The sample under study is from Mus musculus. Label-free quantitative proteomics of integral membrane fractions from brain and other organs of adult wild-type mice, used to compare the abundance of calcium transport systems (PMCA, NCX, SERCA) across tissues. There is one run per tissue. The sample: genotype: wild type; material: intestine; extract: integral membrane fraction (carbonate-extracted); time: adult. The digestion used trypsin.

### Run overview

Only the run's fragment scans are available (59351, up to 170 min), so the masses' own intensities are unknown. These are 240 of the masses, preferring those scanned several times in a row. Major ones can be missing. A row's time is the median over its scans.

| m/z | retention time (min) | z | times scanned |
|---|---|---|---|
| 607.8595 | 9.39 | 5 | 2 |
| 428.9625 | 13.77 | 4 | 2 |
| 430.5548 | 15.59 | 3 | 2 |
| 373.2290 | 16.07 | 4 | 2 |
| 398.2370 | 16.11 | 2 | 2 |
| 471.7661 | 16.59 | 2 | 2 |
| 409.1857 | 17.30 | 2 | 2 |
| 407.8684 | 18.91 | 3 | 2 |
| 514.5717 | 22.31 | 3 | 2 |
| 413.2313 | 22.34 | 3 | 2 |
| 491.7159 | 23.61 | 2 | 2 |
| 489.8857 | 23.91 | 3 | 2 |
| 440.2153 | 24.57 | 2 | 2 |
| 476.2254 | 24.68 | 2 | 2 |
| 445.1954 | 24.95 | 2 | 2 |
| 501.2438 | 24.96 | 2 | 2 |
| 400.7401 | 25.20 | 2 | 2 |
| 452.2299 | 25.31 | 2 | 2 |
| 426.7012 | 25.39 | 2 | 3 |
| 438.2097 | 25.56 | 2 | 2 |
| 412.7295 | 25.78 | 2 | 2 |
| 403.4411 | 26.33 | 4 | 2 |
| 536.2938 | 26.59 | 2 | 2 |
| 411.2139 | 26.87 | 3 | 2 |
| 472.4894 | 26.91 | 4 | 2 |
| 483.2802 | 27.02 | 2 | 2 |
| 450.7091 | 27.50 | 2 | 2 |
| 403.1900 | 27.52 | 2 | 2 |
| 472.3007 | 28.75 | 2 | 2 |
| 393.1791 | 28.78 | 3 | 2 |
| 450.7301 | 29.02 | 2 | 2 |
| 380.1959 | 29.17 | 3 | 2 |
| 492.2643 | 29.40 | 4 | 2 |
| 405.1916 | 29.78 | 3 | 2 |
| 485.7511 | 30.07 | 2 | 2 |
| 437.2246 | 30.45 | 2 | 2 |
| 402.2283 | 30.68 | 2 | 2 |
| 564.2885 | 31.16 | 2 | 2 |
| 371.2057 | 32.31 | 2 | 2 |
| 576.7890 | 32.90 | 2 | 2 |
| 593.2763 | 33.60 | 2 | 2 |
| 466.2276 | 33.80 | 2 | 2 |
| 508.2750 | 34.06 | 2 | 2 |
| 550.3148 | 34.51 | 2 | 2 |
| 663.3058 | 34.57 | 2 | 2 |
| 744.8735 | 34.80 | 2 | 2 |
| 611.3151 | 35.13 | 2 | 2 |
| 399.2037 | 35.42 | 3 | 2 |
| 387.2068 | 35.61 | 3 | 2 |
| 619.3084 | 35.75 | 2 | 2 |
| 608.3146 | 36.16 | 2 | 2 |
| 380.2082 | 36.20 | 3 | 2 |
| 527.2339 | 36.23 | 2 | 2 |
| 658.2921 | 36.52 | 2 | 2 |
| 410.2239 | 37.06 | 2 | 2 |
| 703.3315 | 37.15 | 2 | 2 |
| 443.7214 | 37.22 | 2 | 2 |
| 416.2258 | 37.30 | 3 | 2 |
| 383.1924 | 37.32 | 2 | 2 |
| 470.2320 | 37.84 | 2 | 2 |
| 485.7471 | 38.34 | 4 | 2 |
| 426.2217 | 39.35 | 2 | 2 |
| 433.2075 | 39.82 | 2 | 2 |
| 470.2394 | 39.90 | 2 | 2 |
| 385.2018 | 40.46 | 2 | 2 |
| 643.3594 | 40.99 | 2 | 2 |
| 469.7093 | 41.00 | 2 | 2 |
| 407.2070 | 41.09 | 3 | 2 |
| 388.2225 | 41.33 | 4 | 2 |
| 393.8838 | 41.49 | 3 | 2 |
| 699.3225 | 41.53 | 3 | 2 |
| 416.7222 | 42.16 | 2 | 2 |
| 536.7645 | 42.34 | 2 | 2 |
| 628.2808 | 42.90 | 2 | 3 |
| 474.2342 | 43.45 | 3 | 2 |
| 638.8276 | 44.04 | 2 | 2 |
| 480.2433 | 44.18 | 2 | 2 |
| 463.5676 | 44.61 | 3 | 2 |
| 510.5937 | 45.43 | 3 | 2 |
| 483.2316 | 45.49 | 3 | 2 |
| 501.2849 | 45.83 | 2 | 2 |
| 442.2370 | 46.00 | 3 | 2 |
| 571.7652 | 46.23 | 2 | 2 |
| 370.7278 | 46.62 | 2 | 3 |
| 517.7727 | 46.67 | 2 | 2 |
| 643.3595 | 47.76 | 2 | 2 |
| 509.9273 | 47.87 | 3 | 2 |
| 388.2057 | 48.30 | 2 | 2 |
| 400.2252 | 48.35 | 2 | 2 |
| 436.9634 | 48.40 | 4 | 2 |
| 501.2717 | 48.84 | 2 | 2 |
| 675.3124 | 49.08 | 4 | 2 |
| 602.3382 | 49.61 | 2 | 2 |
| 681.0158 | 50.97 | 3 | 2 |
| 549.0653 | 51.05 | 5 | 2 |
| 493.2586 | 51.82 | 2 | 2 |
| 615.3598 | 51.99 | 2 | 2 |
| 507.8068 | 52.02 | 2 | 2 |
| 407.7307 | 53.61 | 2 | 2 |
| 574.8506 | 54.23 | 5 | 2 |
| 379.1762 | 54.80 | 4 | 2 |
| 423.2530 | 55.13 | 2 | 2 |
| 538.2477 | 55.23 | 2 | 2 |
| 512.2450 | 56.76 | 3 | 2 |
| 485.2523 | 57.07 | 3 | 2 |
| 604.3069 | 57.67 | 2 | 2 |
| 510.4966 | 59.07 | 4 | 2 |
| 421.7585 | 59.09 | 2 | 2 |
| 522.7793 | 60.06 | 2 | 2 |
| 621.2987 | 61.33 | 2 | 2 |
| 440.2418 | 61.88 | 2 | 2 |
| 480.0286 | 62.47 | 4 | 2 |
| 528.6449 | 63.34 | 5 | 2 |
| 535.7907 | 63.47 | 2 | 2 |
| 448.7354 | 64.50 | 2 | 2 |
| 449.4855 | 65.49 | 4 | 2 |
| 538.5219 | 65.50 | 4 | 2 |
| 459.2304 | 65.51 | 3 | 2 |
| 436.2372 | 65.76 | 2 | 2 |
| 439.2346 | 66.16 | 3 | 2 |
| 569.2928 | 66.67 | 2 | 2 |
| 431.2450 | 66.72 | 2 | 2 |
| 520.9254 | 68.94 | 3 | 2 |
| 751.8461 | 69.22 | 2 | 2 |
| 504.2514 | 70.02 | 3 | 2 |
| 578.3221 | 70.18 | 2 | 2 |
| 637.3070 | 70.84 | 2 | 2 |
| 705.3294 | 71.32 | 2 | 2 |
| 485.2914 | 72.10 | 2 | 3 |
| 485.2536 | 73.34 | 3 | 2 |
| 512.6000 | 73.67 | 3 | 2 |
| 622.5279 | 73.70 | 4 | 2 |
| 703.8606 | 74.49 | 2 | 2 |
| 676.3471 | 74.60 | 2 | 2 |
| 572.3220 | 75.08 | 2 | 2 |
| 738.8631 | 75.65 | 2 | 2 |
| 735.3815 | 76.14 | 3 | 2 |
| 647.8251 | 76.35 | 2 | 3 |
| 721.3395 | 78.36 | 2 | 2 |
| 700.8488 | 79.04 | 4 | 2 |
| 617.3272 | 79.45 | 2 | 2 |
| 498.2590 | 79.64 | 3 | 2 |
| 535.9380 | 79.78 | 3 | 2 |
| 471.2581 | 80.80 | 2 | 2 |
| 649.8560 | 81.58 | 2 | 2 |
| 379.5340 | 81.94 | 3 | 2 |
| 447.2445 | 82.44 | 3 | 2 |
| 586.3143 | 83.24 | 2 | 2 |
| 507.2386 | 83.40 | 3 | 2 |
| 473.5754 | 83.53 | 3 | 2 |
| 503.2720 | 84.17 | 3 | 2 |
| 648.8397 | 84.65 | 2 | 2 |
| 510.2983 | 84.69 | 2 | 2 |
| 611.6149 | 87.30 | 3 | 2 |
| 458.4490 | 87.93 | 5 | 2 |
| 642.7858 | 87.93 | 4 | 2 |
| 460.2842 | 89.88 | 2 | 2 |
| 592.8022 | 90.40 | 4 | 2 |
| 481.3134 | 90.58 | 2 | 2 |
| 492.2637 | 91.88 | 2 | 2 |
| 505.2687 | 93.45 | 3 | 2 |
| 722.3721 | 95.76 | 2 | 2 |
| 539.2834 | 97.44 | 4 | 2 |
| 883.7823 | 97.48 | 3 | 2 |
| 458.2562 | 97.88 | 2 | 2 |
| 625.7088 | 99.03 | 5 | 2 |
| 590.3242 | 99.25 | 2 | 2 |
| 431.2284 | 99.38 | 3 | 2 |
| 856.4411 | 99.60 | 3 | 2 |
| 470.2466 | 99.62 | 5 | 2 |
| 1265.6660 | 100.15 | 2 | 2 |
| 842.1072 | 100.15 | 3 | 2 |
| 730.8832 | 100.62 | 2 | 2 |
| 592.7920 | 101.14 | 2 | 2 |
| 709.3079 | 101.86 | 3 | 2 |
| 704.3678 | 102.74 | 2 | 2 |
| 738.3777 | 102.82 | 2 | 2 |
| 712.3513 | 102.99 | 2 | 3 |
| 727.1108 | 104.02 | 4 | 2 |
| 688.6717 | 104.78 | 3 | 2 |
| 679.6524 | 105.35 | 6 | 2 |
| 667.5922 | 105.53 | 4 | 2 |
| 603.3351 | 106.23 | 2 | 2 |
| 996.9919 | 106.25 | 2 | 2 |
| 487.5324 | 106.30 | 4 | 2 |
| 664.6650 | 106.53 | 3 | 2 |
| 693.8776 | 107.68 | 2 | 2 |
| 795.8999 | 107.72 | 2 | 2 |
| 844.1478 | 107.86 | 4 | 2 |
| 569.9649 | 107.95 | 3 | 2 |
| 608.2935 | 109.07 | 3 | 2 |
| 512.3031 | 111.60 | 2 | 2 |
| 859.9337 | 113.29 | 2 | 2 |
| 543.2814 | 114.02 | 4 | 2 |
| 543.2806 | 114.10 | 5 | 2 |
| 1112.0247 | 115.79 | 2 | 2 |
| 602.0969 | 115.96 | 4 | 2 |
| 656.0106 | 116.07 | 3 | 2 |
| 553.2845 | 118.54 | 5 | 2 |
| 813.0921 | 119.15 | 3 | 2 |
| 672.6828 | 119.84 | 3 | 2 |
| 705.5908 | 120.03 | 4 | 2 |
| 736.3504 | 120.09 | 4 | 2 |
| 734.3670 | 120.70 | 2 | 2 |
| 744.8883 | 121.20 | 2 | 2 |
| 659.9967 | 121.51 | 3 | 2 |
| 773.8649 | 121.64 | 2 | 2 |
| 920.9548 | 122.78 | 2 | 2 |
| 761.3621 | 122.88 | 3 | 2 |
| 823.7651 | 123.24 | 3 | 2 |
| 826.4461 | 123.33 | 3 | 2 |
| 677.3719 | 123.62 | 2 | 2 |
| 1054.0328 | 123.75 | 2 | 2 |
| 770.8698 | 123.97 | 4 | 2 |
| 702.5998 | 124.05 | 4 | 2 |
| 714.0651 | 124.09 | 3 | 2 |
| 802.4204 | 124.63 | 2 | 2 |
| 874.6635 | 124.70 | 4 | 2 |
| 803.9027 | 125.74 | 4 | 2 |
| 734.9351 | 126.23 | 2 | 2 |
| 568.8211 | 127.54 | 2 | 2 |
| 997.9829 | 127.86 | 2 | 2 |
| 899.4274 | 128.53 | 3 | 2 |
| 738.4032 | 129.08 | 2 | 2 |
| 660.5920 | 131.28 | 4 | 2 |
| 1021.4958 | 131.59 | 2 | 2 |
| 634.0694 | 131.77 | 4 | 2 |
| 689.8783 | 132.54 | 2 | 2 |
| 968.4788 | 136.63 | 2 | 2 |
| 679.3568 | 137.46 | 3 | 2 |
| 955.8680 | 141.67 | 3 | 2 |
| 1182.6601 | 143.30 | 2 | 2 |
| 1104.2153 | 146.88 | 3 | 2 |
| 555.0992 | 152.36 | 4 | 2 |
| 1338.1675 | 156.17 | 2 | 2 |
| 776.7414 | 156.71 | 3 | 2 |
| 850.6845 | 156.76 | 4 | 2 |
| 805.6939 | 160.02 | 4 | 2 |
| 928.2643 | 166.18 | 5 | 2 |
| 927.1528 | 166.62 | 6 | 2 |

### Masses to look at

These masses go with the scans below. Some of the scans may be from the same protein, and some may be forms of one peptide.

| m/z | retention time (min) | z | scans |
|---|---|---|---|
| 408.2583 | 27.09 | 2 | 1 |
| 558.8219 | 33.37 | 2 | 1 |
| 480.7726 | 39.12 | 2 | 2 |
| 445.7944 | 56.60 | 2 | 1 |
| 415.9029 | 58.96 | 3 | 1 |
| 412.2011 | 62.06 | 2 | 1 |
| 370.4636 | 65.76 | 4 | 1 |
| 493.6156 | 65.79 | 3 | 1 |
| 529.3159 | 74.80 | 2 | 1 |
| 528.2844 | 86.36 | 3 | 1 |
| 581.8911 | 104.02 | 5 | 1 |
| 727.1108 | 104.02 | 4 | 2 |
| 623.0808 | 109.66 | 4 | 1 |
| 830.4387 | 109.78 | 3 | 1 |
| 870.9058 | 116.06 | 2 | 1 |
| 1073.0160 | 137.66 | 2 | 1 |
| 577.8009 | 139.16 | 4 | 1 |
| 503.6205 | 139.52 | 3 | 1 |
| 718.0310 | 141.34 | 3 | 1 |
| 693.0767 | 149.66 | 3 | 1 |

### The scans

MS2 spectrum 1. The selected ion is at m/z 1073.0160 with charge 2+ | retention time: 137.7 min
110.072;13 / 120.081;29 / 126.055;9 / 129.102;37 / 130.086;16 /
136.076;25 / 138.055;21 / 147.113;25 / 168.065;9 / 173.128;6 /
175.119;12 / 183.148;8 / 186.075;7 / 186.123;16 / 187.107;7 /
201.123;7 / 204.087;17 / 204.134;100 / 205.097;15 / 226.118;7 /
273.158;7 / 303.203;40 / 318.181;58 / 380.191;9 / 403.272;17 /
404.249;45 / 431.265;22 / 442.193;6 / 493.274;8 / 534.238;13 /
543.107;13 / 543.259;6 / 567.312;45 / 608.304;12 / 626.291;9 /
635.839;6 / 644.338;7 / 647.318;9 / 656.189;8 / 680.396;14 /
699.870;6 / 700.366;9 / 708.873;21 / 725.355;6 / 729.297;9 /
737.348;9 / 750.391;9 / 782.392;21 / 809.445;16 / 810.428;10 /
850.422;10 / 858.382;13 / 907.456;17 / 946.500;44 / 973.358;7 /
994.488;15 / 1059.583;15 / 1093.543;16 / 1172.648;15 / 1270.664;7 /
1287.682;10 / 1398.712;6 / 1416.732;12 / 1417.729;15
Ranking:
1. FGIIC[Trioxidation]M[Oxidation]EDLIHEIYTVGK (prob. 90%)
Protein: Large ribosomal subunit protein uL30 (Rpl7, P14148)
Peak identities:
mz,ion
147.113,y1
204.134,y2
303.203,y3
404.249,y4
567.312,y5
680.396,y6
809.445,y7
946.500,y8
1059.583,y9
1287.682,y11
1416.732,y12
708.873,y12++
782.392,y13++
205.097,b2
318.181,b3
431.265,b4
729.297,b6
973.358,b8
129.102,y1-H2O
130.086,y1-NH3
186.123,y2-H2O
187.107,y2-NH3
1270.664,y11-NH3
635.839,y11-NH3++
1398.712,y12-H2O
699.870,y12-H2O++
700.366,y12-NH3++
750.391,y13-CH4SO++
403.272,a4
173.128,internal TV-CO
201.123,internal TV
380.191,internal IHE
493.274,internal LIHE
543.107,internal C[Trioxidation]M[Oxidation]ED
543.259,internal HEIY
110.072,imm(H)
120.081,imm(F)
136.076,imm(Y)
1417.729,y12 isotope

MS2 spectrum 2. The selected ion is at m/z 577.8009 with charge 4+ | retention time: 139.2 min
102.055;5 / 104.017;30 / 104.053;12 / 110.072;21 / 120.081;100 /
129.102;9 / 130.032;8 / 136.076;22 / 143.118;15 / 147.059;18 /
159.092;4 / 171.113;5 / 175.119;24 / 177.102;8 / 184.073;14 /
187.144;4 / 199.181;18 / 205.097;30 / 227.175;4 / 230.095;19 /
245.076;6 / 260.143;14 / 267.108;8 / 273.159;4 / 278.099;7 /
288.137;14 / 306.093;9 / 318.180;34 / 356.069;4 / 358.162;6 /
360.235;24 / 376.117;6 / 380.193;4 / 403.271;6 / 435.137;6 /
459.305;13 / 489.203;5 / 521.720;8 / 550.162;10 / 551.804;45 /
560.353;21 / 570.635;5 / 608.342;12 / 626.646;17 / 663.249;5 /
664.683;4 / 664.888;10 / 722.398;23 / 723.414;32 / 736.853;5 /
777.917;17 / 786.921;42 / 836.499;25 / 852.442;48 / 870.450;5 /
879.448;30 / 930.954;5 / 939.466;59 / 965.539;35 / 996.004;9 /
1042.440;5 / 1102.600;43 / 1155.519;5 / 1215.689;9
Ranking:
1. FGIIC[Propionamide]MEDLIHEIYTVGKR (prob. 90%)
Protein: Large ribosomal subunit protein uL30 (Rpl7, P14148)
Peak identities:
mz,ion
175.119,y1
360.235,y3
459.305,y4
560.353,y5
723.414,y6
836.499,y7
965.539,y8
1102.600,y9
551.804,y9++
1215.689,y10
608.342,y10++
664.888,y11++
722.398,y12++
786.921,y13++
852.442,y14++
939.466,y15++
626.646,y15+++
996.004,y16++
205.097,b2
318.180,b3
736.853,b12++
777.917,y13-H2O++
930.954,y15-NH3++
177.102,a2
143.118,internal GI-CO
171.113,internal GI
199.181,internal II-CO
227.175,internal II
245.076,internal ED
260.143,internal IC[Propionamide]-CO
267.108,internal HE
278.099,internal C[Propionamide]M-CO
288.137,internal IC[Propionamide]
306.093,internal C[Propionamide]M
358.162,internal EDL
376.117,internal MED
380.193,internal IHE
435.137,internal C[Propionamide]ME
489.203,internal MEDL
550.162,internal C[Propionamide]MED
102.055,imm(E)
104.053,imm(M)
110.072,imm(H)
120.081,imm(F)
136.076,imm(Y)

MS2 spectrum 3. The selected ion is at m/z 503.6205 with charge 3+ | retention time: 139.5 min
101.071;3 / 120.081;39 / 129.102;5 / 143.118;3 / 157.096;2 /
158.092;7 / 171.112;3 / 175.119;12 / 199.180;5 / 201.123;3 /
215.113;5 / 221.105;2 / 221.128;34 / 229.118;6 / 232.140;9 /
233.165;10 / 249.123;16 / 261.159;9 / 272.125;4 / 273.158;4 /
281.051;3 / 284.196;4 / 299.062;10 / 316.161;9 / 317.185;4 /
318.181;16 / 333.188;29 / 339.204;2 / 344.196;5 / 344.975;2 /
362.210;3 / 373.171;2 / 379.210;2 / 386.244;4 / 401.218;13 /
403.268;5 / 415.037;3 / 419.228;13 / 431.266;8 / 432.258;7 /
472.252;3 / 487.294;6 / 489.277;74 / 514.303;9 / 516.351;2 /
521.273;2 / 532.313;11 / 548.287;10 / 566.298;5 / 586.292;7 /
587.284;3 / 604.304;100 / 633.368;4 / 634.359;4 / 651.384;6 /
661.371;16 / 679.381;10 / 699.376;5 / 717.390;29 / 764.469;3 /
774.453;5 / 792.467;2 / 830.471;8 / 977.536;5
Ranking:
1. TFIGIFLIDGVTGR (prob. 99%)
Protein: ER membrane protein complex subunit 1 (Emc1, Q8C7X2)
Peak identities:
mz,ion
175.119,y1
232.140,y2
333.188,y3
432.258,y4
489.277,y5
604.304,y6
717.390,y7
830.471,y8
977.536,y9
249.123,b2
362.210,b3
419.228,b4
532.313,b5
679.381,b6
792.467,b7
158.092,y1-NH3
215.113,y2-NH3
316.161,y3-NH3
472.252,y5-NH3
586.292,y6-H2O
587.284,y6-NH3
699.376,y7-H2O
344.196,b3-H2O
401.218,b4-H2O
514.303,b5-H2O
661.371,b6-H2O
774.453,b7-H2O
221.128,a2
651.384,a6
764.469,a7
129.102,internal GV-CO
143.118,internal IG-CO
157.096,internal GV
171.112,internal IG
201.123,internal VT
229.118,internal ID
233.165,internal FI-CO
261.159,internal FI
272.125,internal DGV
284.196,internal IGI
318.181,internal FIG
373.171,internal DGVT
431.266,internal FIGI
120.081,imm(F)

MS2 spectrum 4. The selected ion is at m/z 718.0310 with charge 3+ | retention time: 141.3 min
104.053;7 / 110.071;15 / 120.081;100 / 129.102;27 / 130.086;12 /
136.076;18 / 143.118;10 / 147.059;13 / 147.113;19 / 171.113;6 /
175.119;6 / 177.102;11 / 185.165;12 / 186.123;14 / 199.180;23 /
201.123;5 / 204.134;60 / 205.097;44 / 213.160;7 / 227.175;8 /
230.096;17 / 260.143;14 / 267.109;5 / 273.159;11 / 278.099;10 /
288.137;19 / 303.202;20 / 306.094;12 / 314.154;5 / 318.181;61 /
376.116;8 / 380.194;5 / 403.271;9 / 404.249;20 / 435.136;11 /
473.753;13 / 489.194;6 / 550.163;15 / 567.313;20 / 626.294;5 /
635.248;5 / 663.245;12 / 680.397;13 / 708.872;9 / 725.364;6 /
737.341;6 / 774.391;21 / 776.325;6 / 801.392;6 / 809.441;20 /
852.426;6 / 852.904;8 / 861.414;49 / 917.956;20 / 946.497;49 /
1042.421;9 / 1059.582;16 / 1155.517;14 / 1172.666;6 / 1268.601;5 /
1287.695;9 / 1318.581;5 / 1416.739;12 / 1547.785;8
Compared with scan 2, this peptide measures about 156.10 Da lighter. Shared peaks include that scan's b2 and b3. Shifted by that mass: scan 2's y3 to 204.134 (y2 here), y4 to 303.202 (y3 here), y5 to 404.249 (y4 here), y6 to 567.313 (y5 here), y7 to 680.397 (y6 here).
Ranking:
1. FGIIC[Propionamide]MEDLIHEIYTVGK (prob. 90%)
Protein: Large ribosomal subunit protein uL30 (Rpl7, P14148)
Peak identities:
mz,ion
147.113,y1
204.134,y2
303.202,y3
404.249,y4
567.313,y5
680.397,y6
809.441,y7
946.497,y8
473.753,y8++
1059.582,y9
1172.666,y10
1287.695,y11
1416.739,y12
708.872,y12++
1547.785,y13
774.391,y13++
861.414,y14++
917.956,y15++
205.097,b2
318.181,b3
129.102,y1-H2O
130.086,y1-NH3
186.123,y2-H2O
852.904,y14-NH3++
177.102,a2
143.118,internal GI-CO
171.113,internal GI
199.180,internal II-CO
201.123,internal TV
227.175,internal II
260.143,internal IC[Propionamide]-CO
267.109,internal HE
278.099,internal C[Propionamide]M-CO
288.137,internal IC[Propionamide]
306.094,internal C[Propionamide]M
376.116,internal MED
380.194,internal IHE
435.136,internal C[Propionamide]ME
550.163,internal C[Propionamide]MED
104.053,imm(M)
110.071,imm(H)
120.081,imm(F)
136.076,imm(Y)

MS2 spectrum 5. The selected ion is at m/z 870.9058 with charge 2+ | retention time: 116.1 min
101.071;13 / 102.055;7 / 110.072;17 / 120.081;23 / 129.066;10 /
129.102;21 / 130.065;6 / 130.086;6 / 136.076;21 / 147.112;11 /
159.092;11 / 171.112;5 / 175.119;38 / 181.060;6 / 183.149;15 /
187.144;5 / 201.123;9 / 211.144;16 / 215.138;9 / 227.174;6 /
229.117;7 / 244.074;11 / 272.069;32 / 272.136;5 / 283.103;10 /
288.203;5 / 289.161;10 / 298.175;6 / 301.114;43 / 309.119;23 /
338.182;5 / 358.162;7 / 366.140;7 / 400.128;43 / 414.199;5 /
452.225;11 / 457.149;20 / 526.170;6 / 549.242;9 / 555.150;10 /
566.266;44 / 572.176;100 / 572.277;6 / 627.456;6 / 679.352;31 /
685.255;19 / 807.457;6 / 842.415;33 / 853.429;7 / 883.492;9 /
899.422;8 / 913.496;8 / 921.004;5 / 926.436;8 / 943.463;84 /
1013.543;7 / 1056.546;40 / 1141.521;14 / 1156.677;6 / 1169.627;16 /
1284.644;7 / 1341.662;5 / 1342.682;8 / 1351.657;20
Ranking:
1. [Gln->pyro-Glu]-QC[Carbamidomethyl]QGDLITYINYNR (prob. 99%)
Protein: Plasmalemma vesicle-associated protein (Plvap, Q91VC4)
Peak identities:
mz,ion
175.119,y1
289.161,y2
452.225,y3
566.266,y4
679.352,y5
842.415,y6
943.463,y7
1056.546,y8
1169.627,y9
1284.644,y10
272.069,b2
400.128,b3
457.149,b4
572.176,b5
685.255,b6
272.136,y2-NH3
549.242,y4-NH3
926.436,y7-NH3
555.150,b5-NH3
244.074,a2
187.144,internal IT-CO
201.123,internal DL-CO
215.138,internal IT
227.174,internal LI
229.117,internal DL
301.114,internal QGD
414.199,internal QGDL
101.071,imm(Q)
136.076,imm(Y)

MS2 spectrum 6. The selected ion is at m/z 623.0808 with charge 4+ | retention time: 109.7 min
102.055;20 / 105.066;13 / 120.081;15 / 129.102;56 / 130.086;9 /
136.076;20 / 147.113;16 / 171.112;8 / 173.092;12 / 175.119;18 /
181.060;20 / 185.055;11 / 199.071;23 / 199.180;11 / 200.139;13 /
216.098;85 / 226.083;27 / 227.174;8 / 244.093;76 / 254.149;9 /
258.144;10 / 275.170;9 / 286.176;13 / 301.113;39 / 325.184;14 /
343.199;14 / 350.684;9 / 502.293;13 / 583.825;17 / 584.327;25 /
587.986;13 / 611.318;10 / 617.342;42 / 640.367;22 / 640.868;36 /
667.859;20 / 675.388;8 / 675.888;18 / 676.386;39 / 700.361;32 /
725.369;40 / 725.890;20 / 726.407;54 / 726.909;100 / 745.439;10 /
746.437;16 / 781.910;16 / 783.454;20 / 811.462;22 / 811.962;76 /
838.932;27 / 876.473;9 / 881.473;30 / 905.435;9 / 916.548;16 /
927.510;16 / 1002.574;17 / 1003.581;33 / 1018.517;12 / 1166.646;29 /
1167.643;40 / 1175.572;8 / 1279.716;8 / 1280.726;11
Ranking:
1. SQIKNEINIDTLARDEFNLQK (prob. 99%)
Protein: ER membrane protein complex subunit 1 (Emc1, Q8C7X2)
Peak identities:
mz,ion
147.113,y1
275.170,y2
502.293,y4
325.184,y5++
667.859,y11++
725.369,y12++
781.910,y13++
838.932,y14++
216.098,b2
700.361,b6
350.684,b6++
129.102,y1-H2O
130.086,y1-NH3
258.144,y2-NH3
199.071,b2-NH3
286.176,internal TLA
102.055,imm(E)
120.081,imm(F)
Likely co-fragmented peptide: NEGITALYSGLKPTMIR, 3+, precursor 622.00. Ions: y1 175.119, b2 244.093, b3 301.113, y5 617.342, y6 745.439, y9 1002.574

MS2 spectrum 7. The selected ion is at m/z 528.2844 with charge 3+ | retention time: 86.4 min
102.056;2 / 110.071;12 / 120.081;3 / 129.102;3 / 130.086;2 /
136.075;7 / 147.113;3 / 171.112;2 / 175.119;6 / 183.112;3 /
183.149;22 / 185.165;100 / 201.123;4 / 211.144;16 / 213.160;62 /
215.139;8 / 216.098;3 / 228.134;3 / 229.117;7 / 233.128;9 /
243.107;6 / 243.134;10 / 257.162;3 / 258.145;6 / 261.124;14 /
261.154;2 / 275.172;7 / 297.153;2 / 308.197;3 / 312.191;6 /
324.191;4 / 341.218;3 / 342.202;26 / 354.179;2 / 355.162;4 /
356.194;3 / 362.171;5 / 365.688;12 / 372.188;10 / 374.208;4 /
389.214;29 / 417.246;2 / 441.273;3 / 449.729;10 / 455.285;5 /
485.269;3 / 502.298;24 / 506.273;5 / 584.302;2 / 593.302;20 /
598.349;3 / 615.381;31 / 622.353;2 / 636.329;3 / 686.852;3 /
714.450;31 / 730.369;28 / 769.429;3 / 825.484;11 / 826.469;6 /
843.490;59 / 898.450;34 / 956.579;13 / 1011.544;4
Ranking: none found
Part of the spectrum fits: VLEVLLNQK, 2+, precursor 528.33. Ions: y1 147.113, b2 213.160, y2 275.172, b3 342.202, y3 389.214, b4 441.273, y4 502.298, y5 615.381, y6 714.450, y7 843.490, y8 956.579

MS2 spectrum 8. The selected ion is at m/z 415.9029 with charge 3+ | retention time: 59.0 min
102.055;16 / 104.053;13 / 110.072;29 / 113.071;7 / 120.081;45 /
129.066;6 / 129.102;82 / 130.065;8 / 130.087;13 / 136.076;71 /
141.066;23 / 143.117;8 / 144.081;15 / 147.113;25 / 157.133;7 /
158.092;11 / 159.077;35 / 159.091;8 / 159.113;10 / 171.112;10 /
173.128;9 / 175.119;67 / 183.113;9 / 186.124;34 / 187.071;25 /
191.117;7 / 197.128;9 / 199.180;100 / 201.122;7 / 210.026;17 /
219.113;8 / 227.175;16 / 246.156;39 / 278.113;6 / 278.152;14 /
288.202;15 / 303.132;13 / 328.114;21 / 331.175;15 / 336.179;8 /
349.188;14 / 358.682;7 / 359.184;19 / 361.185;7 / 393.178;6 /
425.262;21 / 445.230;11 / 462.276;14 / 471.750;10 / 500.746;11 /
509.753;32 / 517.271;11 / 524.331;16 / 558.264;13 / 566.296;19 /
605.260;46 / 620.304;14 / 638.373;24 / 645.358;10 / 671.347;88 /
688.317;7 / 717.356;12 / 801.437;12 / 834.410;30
Ranking:
1. LLGKYPNVDAR (prob. 99%)
Protein: Ceramide glucosyltransferase (Ugcg, O88693)
Peak identities:
mz,ion
175.119,y1
246.156,y2
361.185,y3
671.347,y6
336.179,y6++
834.410,y7
227.175,b2
158.092,y1-NH3
199.180,a2
349.188,internal GKY
136.076,imm(Y)
Likely co-fragmented peptide: GEVGTYNVHLR, 3+, precursor 415.55. Ions: b2 187.071, y2 288.202, y3 425.262, y4 524.331, y5 638.373, y6 801.437

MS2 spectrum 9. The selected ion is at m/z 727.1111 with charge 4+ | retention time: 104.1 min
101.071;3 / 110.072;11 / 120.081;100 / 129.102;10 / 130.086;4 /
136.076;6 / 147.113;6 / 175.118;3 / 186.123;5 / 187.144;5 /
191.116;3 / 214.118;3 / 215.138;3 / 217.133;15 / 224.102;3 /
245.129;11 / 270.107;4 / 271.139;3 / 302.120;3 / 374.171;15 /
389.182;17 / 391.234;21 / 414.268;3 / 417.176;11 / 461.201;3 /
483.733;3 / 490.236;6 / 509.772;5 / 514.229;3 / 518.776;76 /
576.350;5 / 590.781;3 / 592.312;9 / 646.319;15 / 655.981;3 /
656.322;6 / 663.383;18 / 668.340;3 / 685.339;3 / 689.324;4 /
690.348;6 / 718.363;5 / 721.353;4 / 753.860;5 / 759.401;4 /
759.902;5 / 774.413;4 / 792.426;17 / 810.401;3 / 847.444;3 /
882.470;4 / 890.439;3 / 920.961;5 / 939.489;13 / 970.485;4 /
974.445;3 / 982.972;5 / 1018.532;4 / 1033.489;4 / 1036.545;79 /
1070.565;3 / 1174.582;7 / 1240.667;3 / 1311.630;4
Ranking:
1. HVDKGTAEGAVDAMLVHGQDAITVSNGGR (prob. 90%)
Protein: ER membrane protein complex subunit 1 (Emc1, Q8C7X2)
Peak identities:
mz,ion
175.118,y1
490.236,y5
690.348,y7
1174.582,y12
1311.630,y13
656.322,y13++
920.961,y18++
970.485,y19++
890.439,y27+++
483.733,b10++
590.781,b12++
101.071,imm(Q)
110.072,imm(H)

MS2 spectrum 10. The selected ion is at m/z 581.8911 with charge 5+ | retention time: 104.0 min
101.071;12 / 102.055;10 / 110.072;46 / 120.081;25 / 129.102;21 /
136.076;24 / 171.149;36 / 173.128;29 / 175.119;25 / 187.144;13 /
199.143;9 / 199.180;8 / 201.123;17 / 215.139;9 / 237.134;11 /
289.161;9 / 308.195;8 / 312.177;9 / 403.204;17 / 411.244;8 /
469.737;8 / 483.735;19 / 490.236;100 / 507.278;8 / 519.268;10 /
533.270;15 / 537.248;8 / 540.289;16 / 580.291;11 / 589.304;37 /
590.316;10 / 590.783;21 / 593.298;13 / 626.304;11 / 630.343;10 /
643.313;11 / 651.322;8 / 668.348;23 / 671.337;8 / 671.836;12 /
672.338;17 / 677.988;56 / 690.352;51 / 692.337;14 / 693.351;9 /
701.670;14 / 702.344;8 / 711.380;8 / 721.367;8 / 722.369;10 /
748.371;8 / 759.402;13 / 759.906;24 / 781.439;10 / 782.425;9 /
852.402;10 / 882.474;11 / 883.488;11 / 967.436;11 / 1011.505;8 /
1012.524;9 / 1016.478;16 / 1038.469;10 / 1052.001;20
Same neutral mass as scan 9, in a different charge state and at about the same time. The peaks in common include scan 9's b10++, b12++, y1, y5 and y7.
Ranking:
1. HVDKGTAEGAVDAMLVHGQDAITVSNGGR (prob. 99%)
Protein: ER membrane protein complex subunit 1 (Emc1, Q8C7X2)
Peak identities:
mz,ion
175.119,y1
289.161,y3
403.204,y4
490.236,y5
589.304,y6
690.352,y7
237.134,b2
483.735,b10++
533.270,b11++
590.783,b12++
626.304,b13++
748.371,b15++
1016.478,b20++
677.988,b20+++
1052.001,b21++
701.670,b21+++
672.338,y7-H2O
519.268,b5-H2O
692.337,b7-NH3
173.128,internal TV-CO
187.144,internal IT-CO
201.123,internal TV
215.139,internal IT
101.071,imm(Q)
102.055,imm(E)
110.072,imm(H)
Likely co-fragmented peptide: VVDFAHHLEHVTPPLAQETLQEVHR, 5+, precursor 581.31. Ions: b2 199.143, y2 312.177, y3 411.244, y4 540.289, y5 668.348, y7 882.474

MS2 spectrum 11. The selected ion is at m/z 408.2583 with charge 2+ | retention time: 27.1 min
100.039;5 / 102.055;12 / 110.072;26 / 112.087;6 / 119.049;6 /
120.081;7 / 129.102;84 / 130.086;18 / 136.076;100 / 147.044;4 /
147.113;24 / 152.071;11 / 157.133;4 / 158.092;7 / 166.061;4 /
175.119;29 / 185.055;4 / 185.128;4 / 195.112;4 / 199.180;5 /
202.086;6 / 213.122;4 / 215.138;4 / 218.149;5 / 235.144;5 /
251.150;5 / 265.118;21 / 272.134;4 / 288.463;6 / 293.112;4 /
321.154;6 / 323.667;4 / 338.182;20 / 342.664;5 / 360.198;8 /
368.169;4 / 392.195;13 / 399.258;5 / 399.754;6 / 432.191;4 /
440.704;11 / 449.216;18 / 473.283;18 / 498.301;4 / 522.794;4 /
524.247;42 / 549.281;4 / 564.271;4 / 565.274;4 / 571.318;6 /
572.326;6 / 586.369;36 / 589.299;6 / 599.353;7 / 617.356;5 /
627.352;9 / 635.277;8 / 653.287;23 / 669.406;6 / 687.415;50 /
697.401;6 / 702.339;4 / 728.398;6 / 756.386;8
Ranking:
1. KTLLANR (prob. 99%)
Protein: Magnesium transporter MRS2 homolog, mitochondrial (Mrs2, Q5NCE8)
Peak identities:
mz,ion
175.119,y1
360.198,y3
473.283,y4
586.369,y5
687.415,y6
158.092,y1-NH3
272.134,y2-NH3
669.406,y6-H2O
213.122,b2-NH3
399.258,internal TLLA
112.087,imm(R-NH3)

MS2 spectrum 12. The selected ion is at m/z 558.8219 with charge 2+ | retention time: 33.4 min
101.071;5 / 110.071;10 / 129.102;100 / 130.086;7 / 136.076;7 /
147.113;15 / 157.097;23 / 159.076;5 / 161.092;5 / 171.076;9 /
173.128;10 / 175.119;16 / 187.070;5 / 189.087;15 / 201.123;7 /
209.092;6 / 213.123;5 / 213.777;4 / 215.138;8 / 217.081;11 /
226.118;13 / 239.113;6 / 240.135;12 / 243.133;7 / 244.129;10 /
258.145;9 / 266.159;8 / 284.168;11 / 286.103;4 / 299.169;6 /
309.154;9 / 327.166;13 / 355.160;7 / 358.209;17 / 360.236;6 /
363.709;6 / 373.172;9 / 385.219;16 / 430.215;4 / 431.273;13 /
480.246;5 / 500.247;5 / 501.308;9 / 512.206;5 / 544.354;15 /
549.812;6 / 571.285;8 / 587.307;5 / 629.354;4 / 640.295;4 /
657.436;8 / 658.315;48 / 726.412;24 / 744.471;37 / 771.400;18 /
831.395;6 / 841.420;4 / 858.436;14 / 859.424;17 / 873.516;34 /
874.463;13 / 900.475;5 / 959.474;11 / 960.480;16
Ranking:
1. DKESLLAGKR (prob. 99%)
Protein: Plasmalemma vesicle-associated protein (Plvap, Q91VC4)
Peak identities:
mz,ion
175.119,y1
360.236,y3
431.273,y4
544.354,y5
657.436,y6
744.471,y7
873.516,y8
501.308,y9++
244.129,b2
373.172,b3
226.118,b2-H2O
355.160,b3-H2O
549.812,prec-H2O++

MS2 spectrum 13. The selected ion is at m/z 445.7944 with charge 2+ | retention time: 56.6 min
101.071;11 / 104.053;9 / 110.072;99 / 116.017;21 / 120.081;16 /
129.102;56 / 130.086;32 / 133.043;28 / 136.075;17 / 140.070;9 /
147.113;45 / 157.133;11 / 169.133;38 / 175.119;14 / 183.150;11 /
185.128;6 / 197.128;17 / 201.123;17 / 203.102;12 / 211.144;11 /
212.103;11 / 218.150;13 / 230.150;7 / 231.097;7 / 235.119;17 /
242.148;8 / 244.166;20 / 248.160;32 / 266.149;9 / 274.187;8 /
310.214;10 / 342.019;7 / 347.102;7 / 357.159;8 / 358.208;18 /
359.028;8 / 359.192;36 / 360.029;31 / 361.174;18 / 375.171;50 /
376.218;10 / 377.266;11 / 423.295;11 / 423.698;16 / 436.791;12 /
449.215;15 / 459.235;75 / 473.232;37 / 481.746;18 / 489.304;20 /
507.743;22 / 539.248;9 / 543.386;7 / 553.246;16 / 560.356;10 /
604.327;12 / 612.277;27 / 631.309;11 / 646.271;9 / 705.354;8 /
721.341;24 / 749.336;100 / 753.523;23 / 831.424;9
Ranking:
1. HPIVLLAK (prob. 99%)
Protein: Chitobiosyldiphosphodolichol beta-mannosyltransferase (Alg1, Q921Q3)
Peak identities:
mz,ion
147.113,y1
218.150,y2
543.386,y5
753.523,y7
377.266,y7++
235.119,b2
560.356,b5
129.102,y1-H2O
130.086,y1-NH3
201.123,y2-NH3
436.791,prec-H2O++
310.214,internal PIV
423.295,internal PIVL
110.072,imm(H)
Likely co-fragmented peptide: RYEYHPVC[Carbamidomethyl]ADLQTK, 4+, precursor 445.72. Ions: y2 248.160, y3 376.218, b3 449.215, y4 489.304, y5 604.327, b4 612.277, b5 749.336

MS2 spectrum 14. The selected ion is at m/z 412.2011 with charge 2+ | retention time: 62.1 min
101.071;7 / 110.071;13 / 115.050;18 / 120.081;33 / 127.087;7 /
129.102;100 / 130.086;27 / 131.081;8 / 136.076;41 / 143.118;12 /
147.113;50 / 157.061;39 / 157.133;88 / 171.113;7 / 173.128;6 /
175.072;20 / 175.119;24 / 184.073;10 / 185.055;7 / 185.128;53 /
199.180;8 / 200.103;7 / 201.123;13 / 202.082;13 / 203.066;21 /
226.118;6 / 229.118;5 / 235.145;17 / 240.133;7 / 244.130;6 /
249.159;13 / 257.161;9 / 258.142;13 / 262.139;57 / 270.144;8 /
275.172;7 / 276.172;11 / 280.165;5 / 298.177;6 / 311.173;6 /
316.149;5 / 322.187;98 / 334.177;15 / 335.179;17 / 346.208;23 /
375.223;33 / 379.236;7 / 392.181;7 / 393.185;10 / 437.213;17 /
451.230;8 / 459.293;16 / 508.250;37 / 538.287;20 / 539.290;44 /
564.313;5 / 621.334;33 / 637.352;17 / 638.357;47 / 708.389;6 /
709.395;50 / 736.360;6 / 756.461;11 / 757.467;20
Ranking:
1. SDLADFR (prob. 98%)
Protein: Ras-related protein Rab-43 (Rab43, Q8CG50) (or a close relative)
Peak identities:
mz,ion
175.119,y1
322.187,y2
437.213,y3
508.250,y4
621.334,y5
311.173,y5++
736.360,y6
203.066,b2
316.149,b3
185.055,b2-H2O
175.072,a2
120.081,imm(F)
Likely co-fragmented peptide: LAVYIDK, 2+, precursor 411.24. Ions: y1 147.113, b2 185.128, y2 262.139, y3 375.223, y4 538.287, y5 637.352, y6 708.389

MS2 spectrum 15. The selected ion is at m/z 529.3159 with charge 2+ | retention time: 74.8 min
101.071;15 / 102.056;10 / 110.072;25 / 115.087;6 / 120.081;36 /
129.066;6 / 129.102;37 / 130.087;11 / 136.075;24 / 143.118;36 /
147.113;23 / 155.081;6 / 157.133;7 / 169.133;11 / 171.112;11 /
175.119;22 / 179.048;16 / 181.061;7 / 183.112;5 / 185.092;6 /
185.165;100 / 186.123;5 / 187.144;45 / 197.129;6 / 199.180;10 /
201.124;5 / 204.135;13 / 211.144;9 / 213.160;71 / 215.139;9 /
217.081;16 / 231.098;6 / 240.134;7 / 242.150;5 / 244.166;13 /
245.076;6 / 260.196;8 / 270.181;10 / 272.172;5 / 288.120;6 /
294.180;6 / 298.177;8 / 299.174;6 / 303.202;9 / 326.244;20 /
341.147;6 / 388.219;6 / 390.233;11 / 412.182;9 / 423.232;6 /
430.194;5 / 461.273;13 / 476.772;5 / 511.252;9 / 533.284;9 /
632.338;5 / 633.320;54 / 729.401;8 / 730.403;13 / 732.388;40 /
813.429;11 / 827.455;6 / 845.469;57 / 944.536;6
Ranking:
1. LVLVGDASVGK (prob. 99%)
Protein: Ras-related protein Rab-43 (Rab43, Q8CG50)
Peak identities:
mz,ion
147.113,y1
204.135,y2
303.202,y3
390.233,y4
461.273,y5
633.320,y7
732.388,y8
845.469,y9
944.536,y10
213.160,b2
326.244,b3
129.102,y1-H2O
130.087,y1-NH3
186.123,y2-H2O
827.455,y9-H2O
185.165,a2
270.181,internal LVG

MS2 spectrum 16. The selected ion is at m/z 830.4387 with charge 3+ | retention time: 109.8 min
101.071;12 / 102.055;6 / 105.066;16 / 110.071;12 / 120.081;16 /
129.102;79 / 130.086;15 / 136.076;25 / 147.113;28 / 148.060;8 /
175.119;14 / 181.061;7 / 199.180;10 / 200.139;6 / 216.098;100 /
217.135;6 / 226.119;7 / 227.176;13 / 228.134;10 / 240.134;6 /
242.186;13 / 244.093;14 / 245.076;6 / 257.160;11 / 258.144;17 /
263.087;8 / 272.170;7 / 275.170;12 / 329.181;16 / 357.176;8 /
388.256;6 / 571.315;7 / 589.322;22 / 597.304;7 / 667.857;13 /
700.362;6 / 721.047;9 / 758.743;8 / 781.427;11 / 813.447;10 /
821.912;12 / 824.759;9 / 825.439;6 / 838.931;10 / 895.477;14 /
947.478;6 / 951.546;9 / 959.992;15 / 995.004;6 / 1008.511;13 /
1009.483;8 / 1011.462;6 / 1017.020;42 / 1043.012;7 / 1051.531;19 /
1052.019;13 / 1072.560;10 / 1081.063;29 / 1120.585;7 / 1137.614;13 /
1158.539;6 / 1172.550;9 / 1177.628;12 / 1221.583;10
The same neutral mass as scan 6, in a different charge state and at about the same time. The peaks in common include scan 6's b2, b6, y1, y2, y11++ and y14++.
Ranking:
1. SQIKNEINIDTLARDEFNLQK (prob. 99%)
Protein: ER membrane protein complex subunit 1 (Emc1, Q8C7X2)
Peak identities:
mz,ion
147.113,y1
275.170,y2
388.256,y3
1120.585,y9
667.857,y11++
838.931,y14++
895.477,y15++
959.992,y16++
1017.020,y17++
1081.063,y18++
721.047,y18+++
1137.614,y19++
758.743,y19+++
216.098,b2
329.181,b3
571.315,b5
700.362,b6
813.447,b7
1051.531,b18++
129.102,y1-H2O
130.086,y1-NH3
257.160,y2-H2O
258.144,y2-NH3
1008.511,y17-NH3++
1072.560,y18-NH3++
1043.012,b18-NH3++
824.759,prec-NH3+++
200.139,internal IN-CO
228.134,internal IN
242.186,internal IK
244.093,internal NE
245.076,internal DE
357.176,internal NEI
101.071,imm(Q)
102.055,imm(E)
120.081,imm(F)

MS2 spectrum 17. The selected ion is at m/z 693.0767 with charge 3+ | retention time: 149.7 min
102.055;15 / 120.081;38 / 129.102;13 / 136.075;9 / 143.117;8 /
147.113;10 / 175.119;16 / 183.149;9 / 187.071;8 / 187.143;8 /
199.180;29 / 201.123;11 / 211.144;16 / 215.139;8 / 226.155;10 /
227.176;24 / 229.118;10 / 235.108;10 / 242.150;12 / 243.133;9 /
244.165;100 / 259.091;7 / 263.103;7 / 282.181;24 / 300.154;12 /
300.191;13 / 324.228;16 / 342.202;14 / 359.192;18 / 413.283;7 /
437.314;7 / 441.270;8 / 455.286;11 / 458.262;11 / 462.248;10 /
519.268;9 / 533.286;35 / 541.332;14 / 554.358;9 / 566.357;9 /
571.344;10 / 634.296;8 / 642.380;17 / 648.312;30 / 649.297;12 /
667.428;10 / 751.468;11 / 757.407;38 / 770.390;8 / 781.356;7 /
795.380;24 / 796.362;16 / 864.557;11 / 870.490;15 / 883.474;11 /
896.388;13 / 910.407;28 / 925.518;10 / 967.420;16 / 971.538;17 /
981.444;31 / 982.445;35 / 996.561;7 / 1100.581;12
Ranking:
1. LSVLQPLILETLDALVDPK (prob. 99%)
Protein: Magnesium transporter MRS2 homolog, mitochondrial (Mrs2, Q5NCE8)
Peak identities:
mz,ion
147.113,y1
244.165,y2
359.192,y3
458.262,y4
571.344,y5
642.380,y6
757.407,y7
870.490,y8
971.538,y9
1100.581,y10
201.123,b2
300.191,b3
541.332,b5
751.468,b7
864.557,b8
129.102,y1-H2O
226.155,y2-H2O
282.181,b3-H2O
300.154,internal LDA
324.228,internal PLI
437.314,internal PLIL
566.357,internal PLILE
102.055,imm(E)

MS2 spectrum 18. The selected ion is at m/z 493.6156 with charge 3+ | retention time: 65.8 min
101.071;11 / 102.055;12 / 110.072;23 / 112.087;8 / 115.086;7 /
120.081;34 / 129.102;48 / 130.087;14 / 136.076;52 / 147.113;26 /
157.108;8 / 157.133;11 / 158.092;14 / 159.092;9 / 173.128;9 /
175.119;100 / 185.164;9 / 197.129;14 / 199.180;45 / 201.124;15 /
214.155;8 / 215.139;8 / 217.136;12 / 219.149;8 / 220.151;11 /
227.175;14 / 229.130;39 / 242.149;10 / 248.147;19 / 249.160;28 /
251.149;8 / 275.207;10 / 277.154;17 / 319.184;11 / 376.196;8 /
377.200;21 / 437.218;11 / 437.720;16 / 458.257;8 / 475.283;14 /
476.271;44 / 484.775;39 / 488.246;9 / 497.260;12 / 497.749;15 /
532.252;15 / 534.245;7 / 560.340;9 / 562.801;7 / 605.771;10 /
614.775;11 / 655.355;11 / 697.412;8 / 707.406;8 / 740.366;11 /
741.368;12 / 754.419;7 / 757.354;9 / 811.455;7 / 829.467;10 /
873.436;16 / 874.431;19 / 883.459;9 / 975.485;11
Ranking:
1. QLLLQEVENHKK (prob. 99%)
Protein: Vesicle transport protein SEC20 (Bnip1, Q6QD59)
Peak identities:
mz,ion
147.113,y1
275.207,y2
655.355,y5
754.419,y6
883.459,y7
562.801,y9++
242.149,b2
129.102,y1-H2O
130.087,y1-NH3
497.260,y8-H2O++
497.749,y8-NH3++
707.406,b6-H2O
101.071,a1
214.155,a2
102.055,imm(E)
110.072,imm(H)

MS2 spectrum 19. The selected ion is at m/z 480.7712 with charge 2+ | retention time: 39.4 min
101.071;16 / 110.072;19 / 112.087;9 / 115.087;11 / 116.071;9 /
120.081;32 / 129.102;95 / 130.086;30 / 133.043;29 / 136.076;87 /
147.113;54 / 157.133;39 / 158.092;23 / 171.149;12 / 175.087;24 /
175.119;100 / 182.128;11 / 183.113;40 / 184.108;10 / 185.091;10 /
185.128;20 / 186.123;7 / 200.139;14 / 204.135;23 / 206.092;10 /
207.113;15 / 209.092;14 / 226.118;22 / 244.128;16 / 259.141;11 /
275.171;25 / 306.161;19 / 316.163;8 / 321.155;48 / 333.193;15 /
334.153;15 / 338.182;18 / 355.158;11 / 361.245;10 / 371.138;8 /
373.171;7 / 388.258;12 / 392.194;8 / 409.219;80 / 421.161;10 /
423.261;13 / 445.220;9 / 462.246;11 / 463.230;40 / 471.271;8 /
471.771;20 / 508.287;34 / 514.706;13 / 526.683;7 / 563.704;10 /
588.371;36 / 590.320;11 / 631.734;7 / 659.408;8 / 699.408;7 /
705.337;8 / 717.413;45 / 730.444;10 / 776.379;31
Against scan 12, the neutral mass is about 156.10 Da lighter. Shared peaks include scan 12's b2 and b3. Shifted by that mass: that scan's y3 to 204.135 (y2 here), y4 to 275.171 (y3 here), y5 to 388.258 (y4 here), y7 to 588.371 (y6 here), y8 to 717.413 (y7 here).
Ranking:
1. DKESLLAGK (prob. 99%)
Protein: Plasmalemma vesicle-associated protein (Plvap, Q91VC4)
Peak identities:
mz,ion
147.113,y1
204.135,y2
275.171,y3
388.258,y4
588.371,y6
717.413,y7
423.261,y8++
244.128,b2
373.171,b3
129.102,y1-H2O
130.086,y1-NH3
186.123,y2-H2O
699.408,y7-H2O
226.118,b2-H2O
355.158,b3-H2O

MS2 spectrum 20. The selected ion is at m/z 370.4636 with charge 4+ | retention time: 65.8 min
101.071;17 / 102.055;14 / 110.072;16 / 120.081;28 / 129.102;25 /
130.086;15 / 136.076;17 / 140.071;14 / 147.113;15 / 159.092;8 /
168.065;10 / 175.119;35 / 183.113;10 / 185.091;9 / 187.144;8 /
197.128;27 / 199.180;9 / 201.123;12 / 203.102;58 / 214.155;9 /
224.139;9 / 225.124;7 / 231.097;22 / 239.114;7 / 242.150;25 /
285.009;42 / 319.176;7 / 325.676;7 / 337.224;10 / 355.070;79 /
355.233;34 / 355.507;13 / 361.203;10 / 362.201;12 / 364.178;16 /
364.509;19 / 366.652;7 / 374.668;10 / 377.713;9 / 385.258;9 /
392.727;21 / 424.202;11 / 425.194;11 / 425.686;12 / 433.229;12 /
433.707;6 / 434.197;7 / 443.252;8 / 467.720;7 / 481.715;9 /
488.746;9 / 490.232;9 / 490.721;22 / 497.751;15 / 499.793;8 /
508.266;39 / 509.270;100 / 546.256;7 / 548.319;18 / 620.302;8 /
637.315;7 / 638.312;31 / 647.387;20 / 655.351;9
The same neutral mass as scan 18, at another charge and at about the same time. Shared peaks include that scan's b2, y1 and y5.
Ranking:
1. QLLLQEVENHKK (prob. 90%)
Protein: Vesicle transport protein SEC20 (Bnip1, Q6QD59)
Peak identities:
mz,ion
147.113,y1
655.351,y5
377.713,y6++
242.150,b2
355.233,b3
129.102,y1-H2O
130.086,y1-NH3
319.176,y5-H2O++
433.229,y7-H2O++
497.751,y8-NH3++
224.139,b2-H2O
225.124,b2-NH3
337.224,b3-H2O
101.071,a1
214.155,a2
102.055,imm(E)
110.072,imm(H)

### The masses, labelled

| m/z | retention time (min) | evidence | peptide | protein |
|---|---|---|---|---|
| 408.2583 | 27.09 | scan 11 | KTLLANR | Mrs2 |
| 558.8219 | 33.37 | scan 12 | DKESLLAGKR | Plvap |
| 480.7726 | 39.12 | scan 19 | DKESLLAGK | Plvap |
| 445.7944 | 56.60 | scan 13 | HPIVLLAK | Alg1 |
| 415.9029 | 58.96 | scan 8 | LLGKYPNVDAR | Ugcg |
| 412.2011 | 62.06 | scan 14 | SDLADFR | Rab43 (or a close relative) |
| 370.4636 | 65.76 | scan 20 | QLLLQEVENHKK | Bnip1 |
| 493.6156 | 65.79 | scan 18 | QLLLQEVENHKK | Bnip1 |
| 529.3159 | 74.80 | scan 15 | LVLVGDASVGK | Rab43 |
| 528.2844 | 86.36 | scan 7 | unlabelled | - |
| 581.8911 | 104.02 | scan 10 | HVDKGTAEGAVDAMLVHGQDAITVSNGGR | Emc1 |
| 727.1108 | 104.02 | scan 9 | HVDKGTAEGAVDAMLVHGQDAITVSNGGR | Emc1 |
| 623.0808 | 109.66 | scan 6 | SQIKNEINIDTLARDEFNLQK | Emc1 |
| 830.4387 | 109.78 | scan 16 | SQIKNEINIDTLARDEFNLQK | Emc1 |
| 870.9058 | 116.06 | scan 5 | [Gln->pyro-Glu]-QC[Carbamidomethyl]QGDLITYINYNR | Plvap |
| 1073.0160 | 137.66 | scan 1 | FGIIC[Trioxidation]M[Oxidation]EDLIHEIYTVGK | Rpl7 |
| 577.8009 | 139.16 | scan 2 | FGIIC[Propionamide]MEDLIHEIYTVGKR | Rpl7 |
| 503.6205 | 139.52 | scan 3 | TFIGIFLIDGVTGR | Emc1 |
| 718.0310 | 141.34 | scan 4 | FGIIC[Propionamide]MEDLIHEIYTVGK | Rpl7 |
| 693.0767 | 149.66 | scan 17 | LSVLQPLILETLDALVDPK | Mrs2 |

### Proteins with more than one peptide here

- Scans 1, 2 and 4: 2 peptides of Large ribosomal subunit protein uL30 (Rpl7, P14148). These scans cover residues 204-222 of its 270 residues.
- Scans 3, 6, 9, 10 and 16: 3 peptides of ER membrane protein complex subunit 1 (Emc1, Q8C7X2). These scans cover residues 78-106, 518-538 and 759-772 of its 997 residues.
- Scans 5, 12 and 19: 3 peptides of Plasmalemma vesicle-associated protein (Plvap, Q91VC4). These scans cover residues 117-130 and 181-190 of its 438 residues.
- Scans 11 and 17: 2 peptides of Magnesium transporter MRS2 homolog, mitochondrial (Mrs2, Q5NCE8). These scans cover residues 195-213 and 405-411 of its 434 residues.
- Scans 14 and 15: 2 peptides of Ras-related protein Rab-43 (Rab43, Q8CG50). These scans cover residues 19-29 and 131-137 of its 210 residues. 1 of the peptides could also come from a close relative.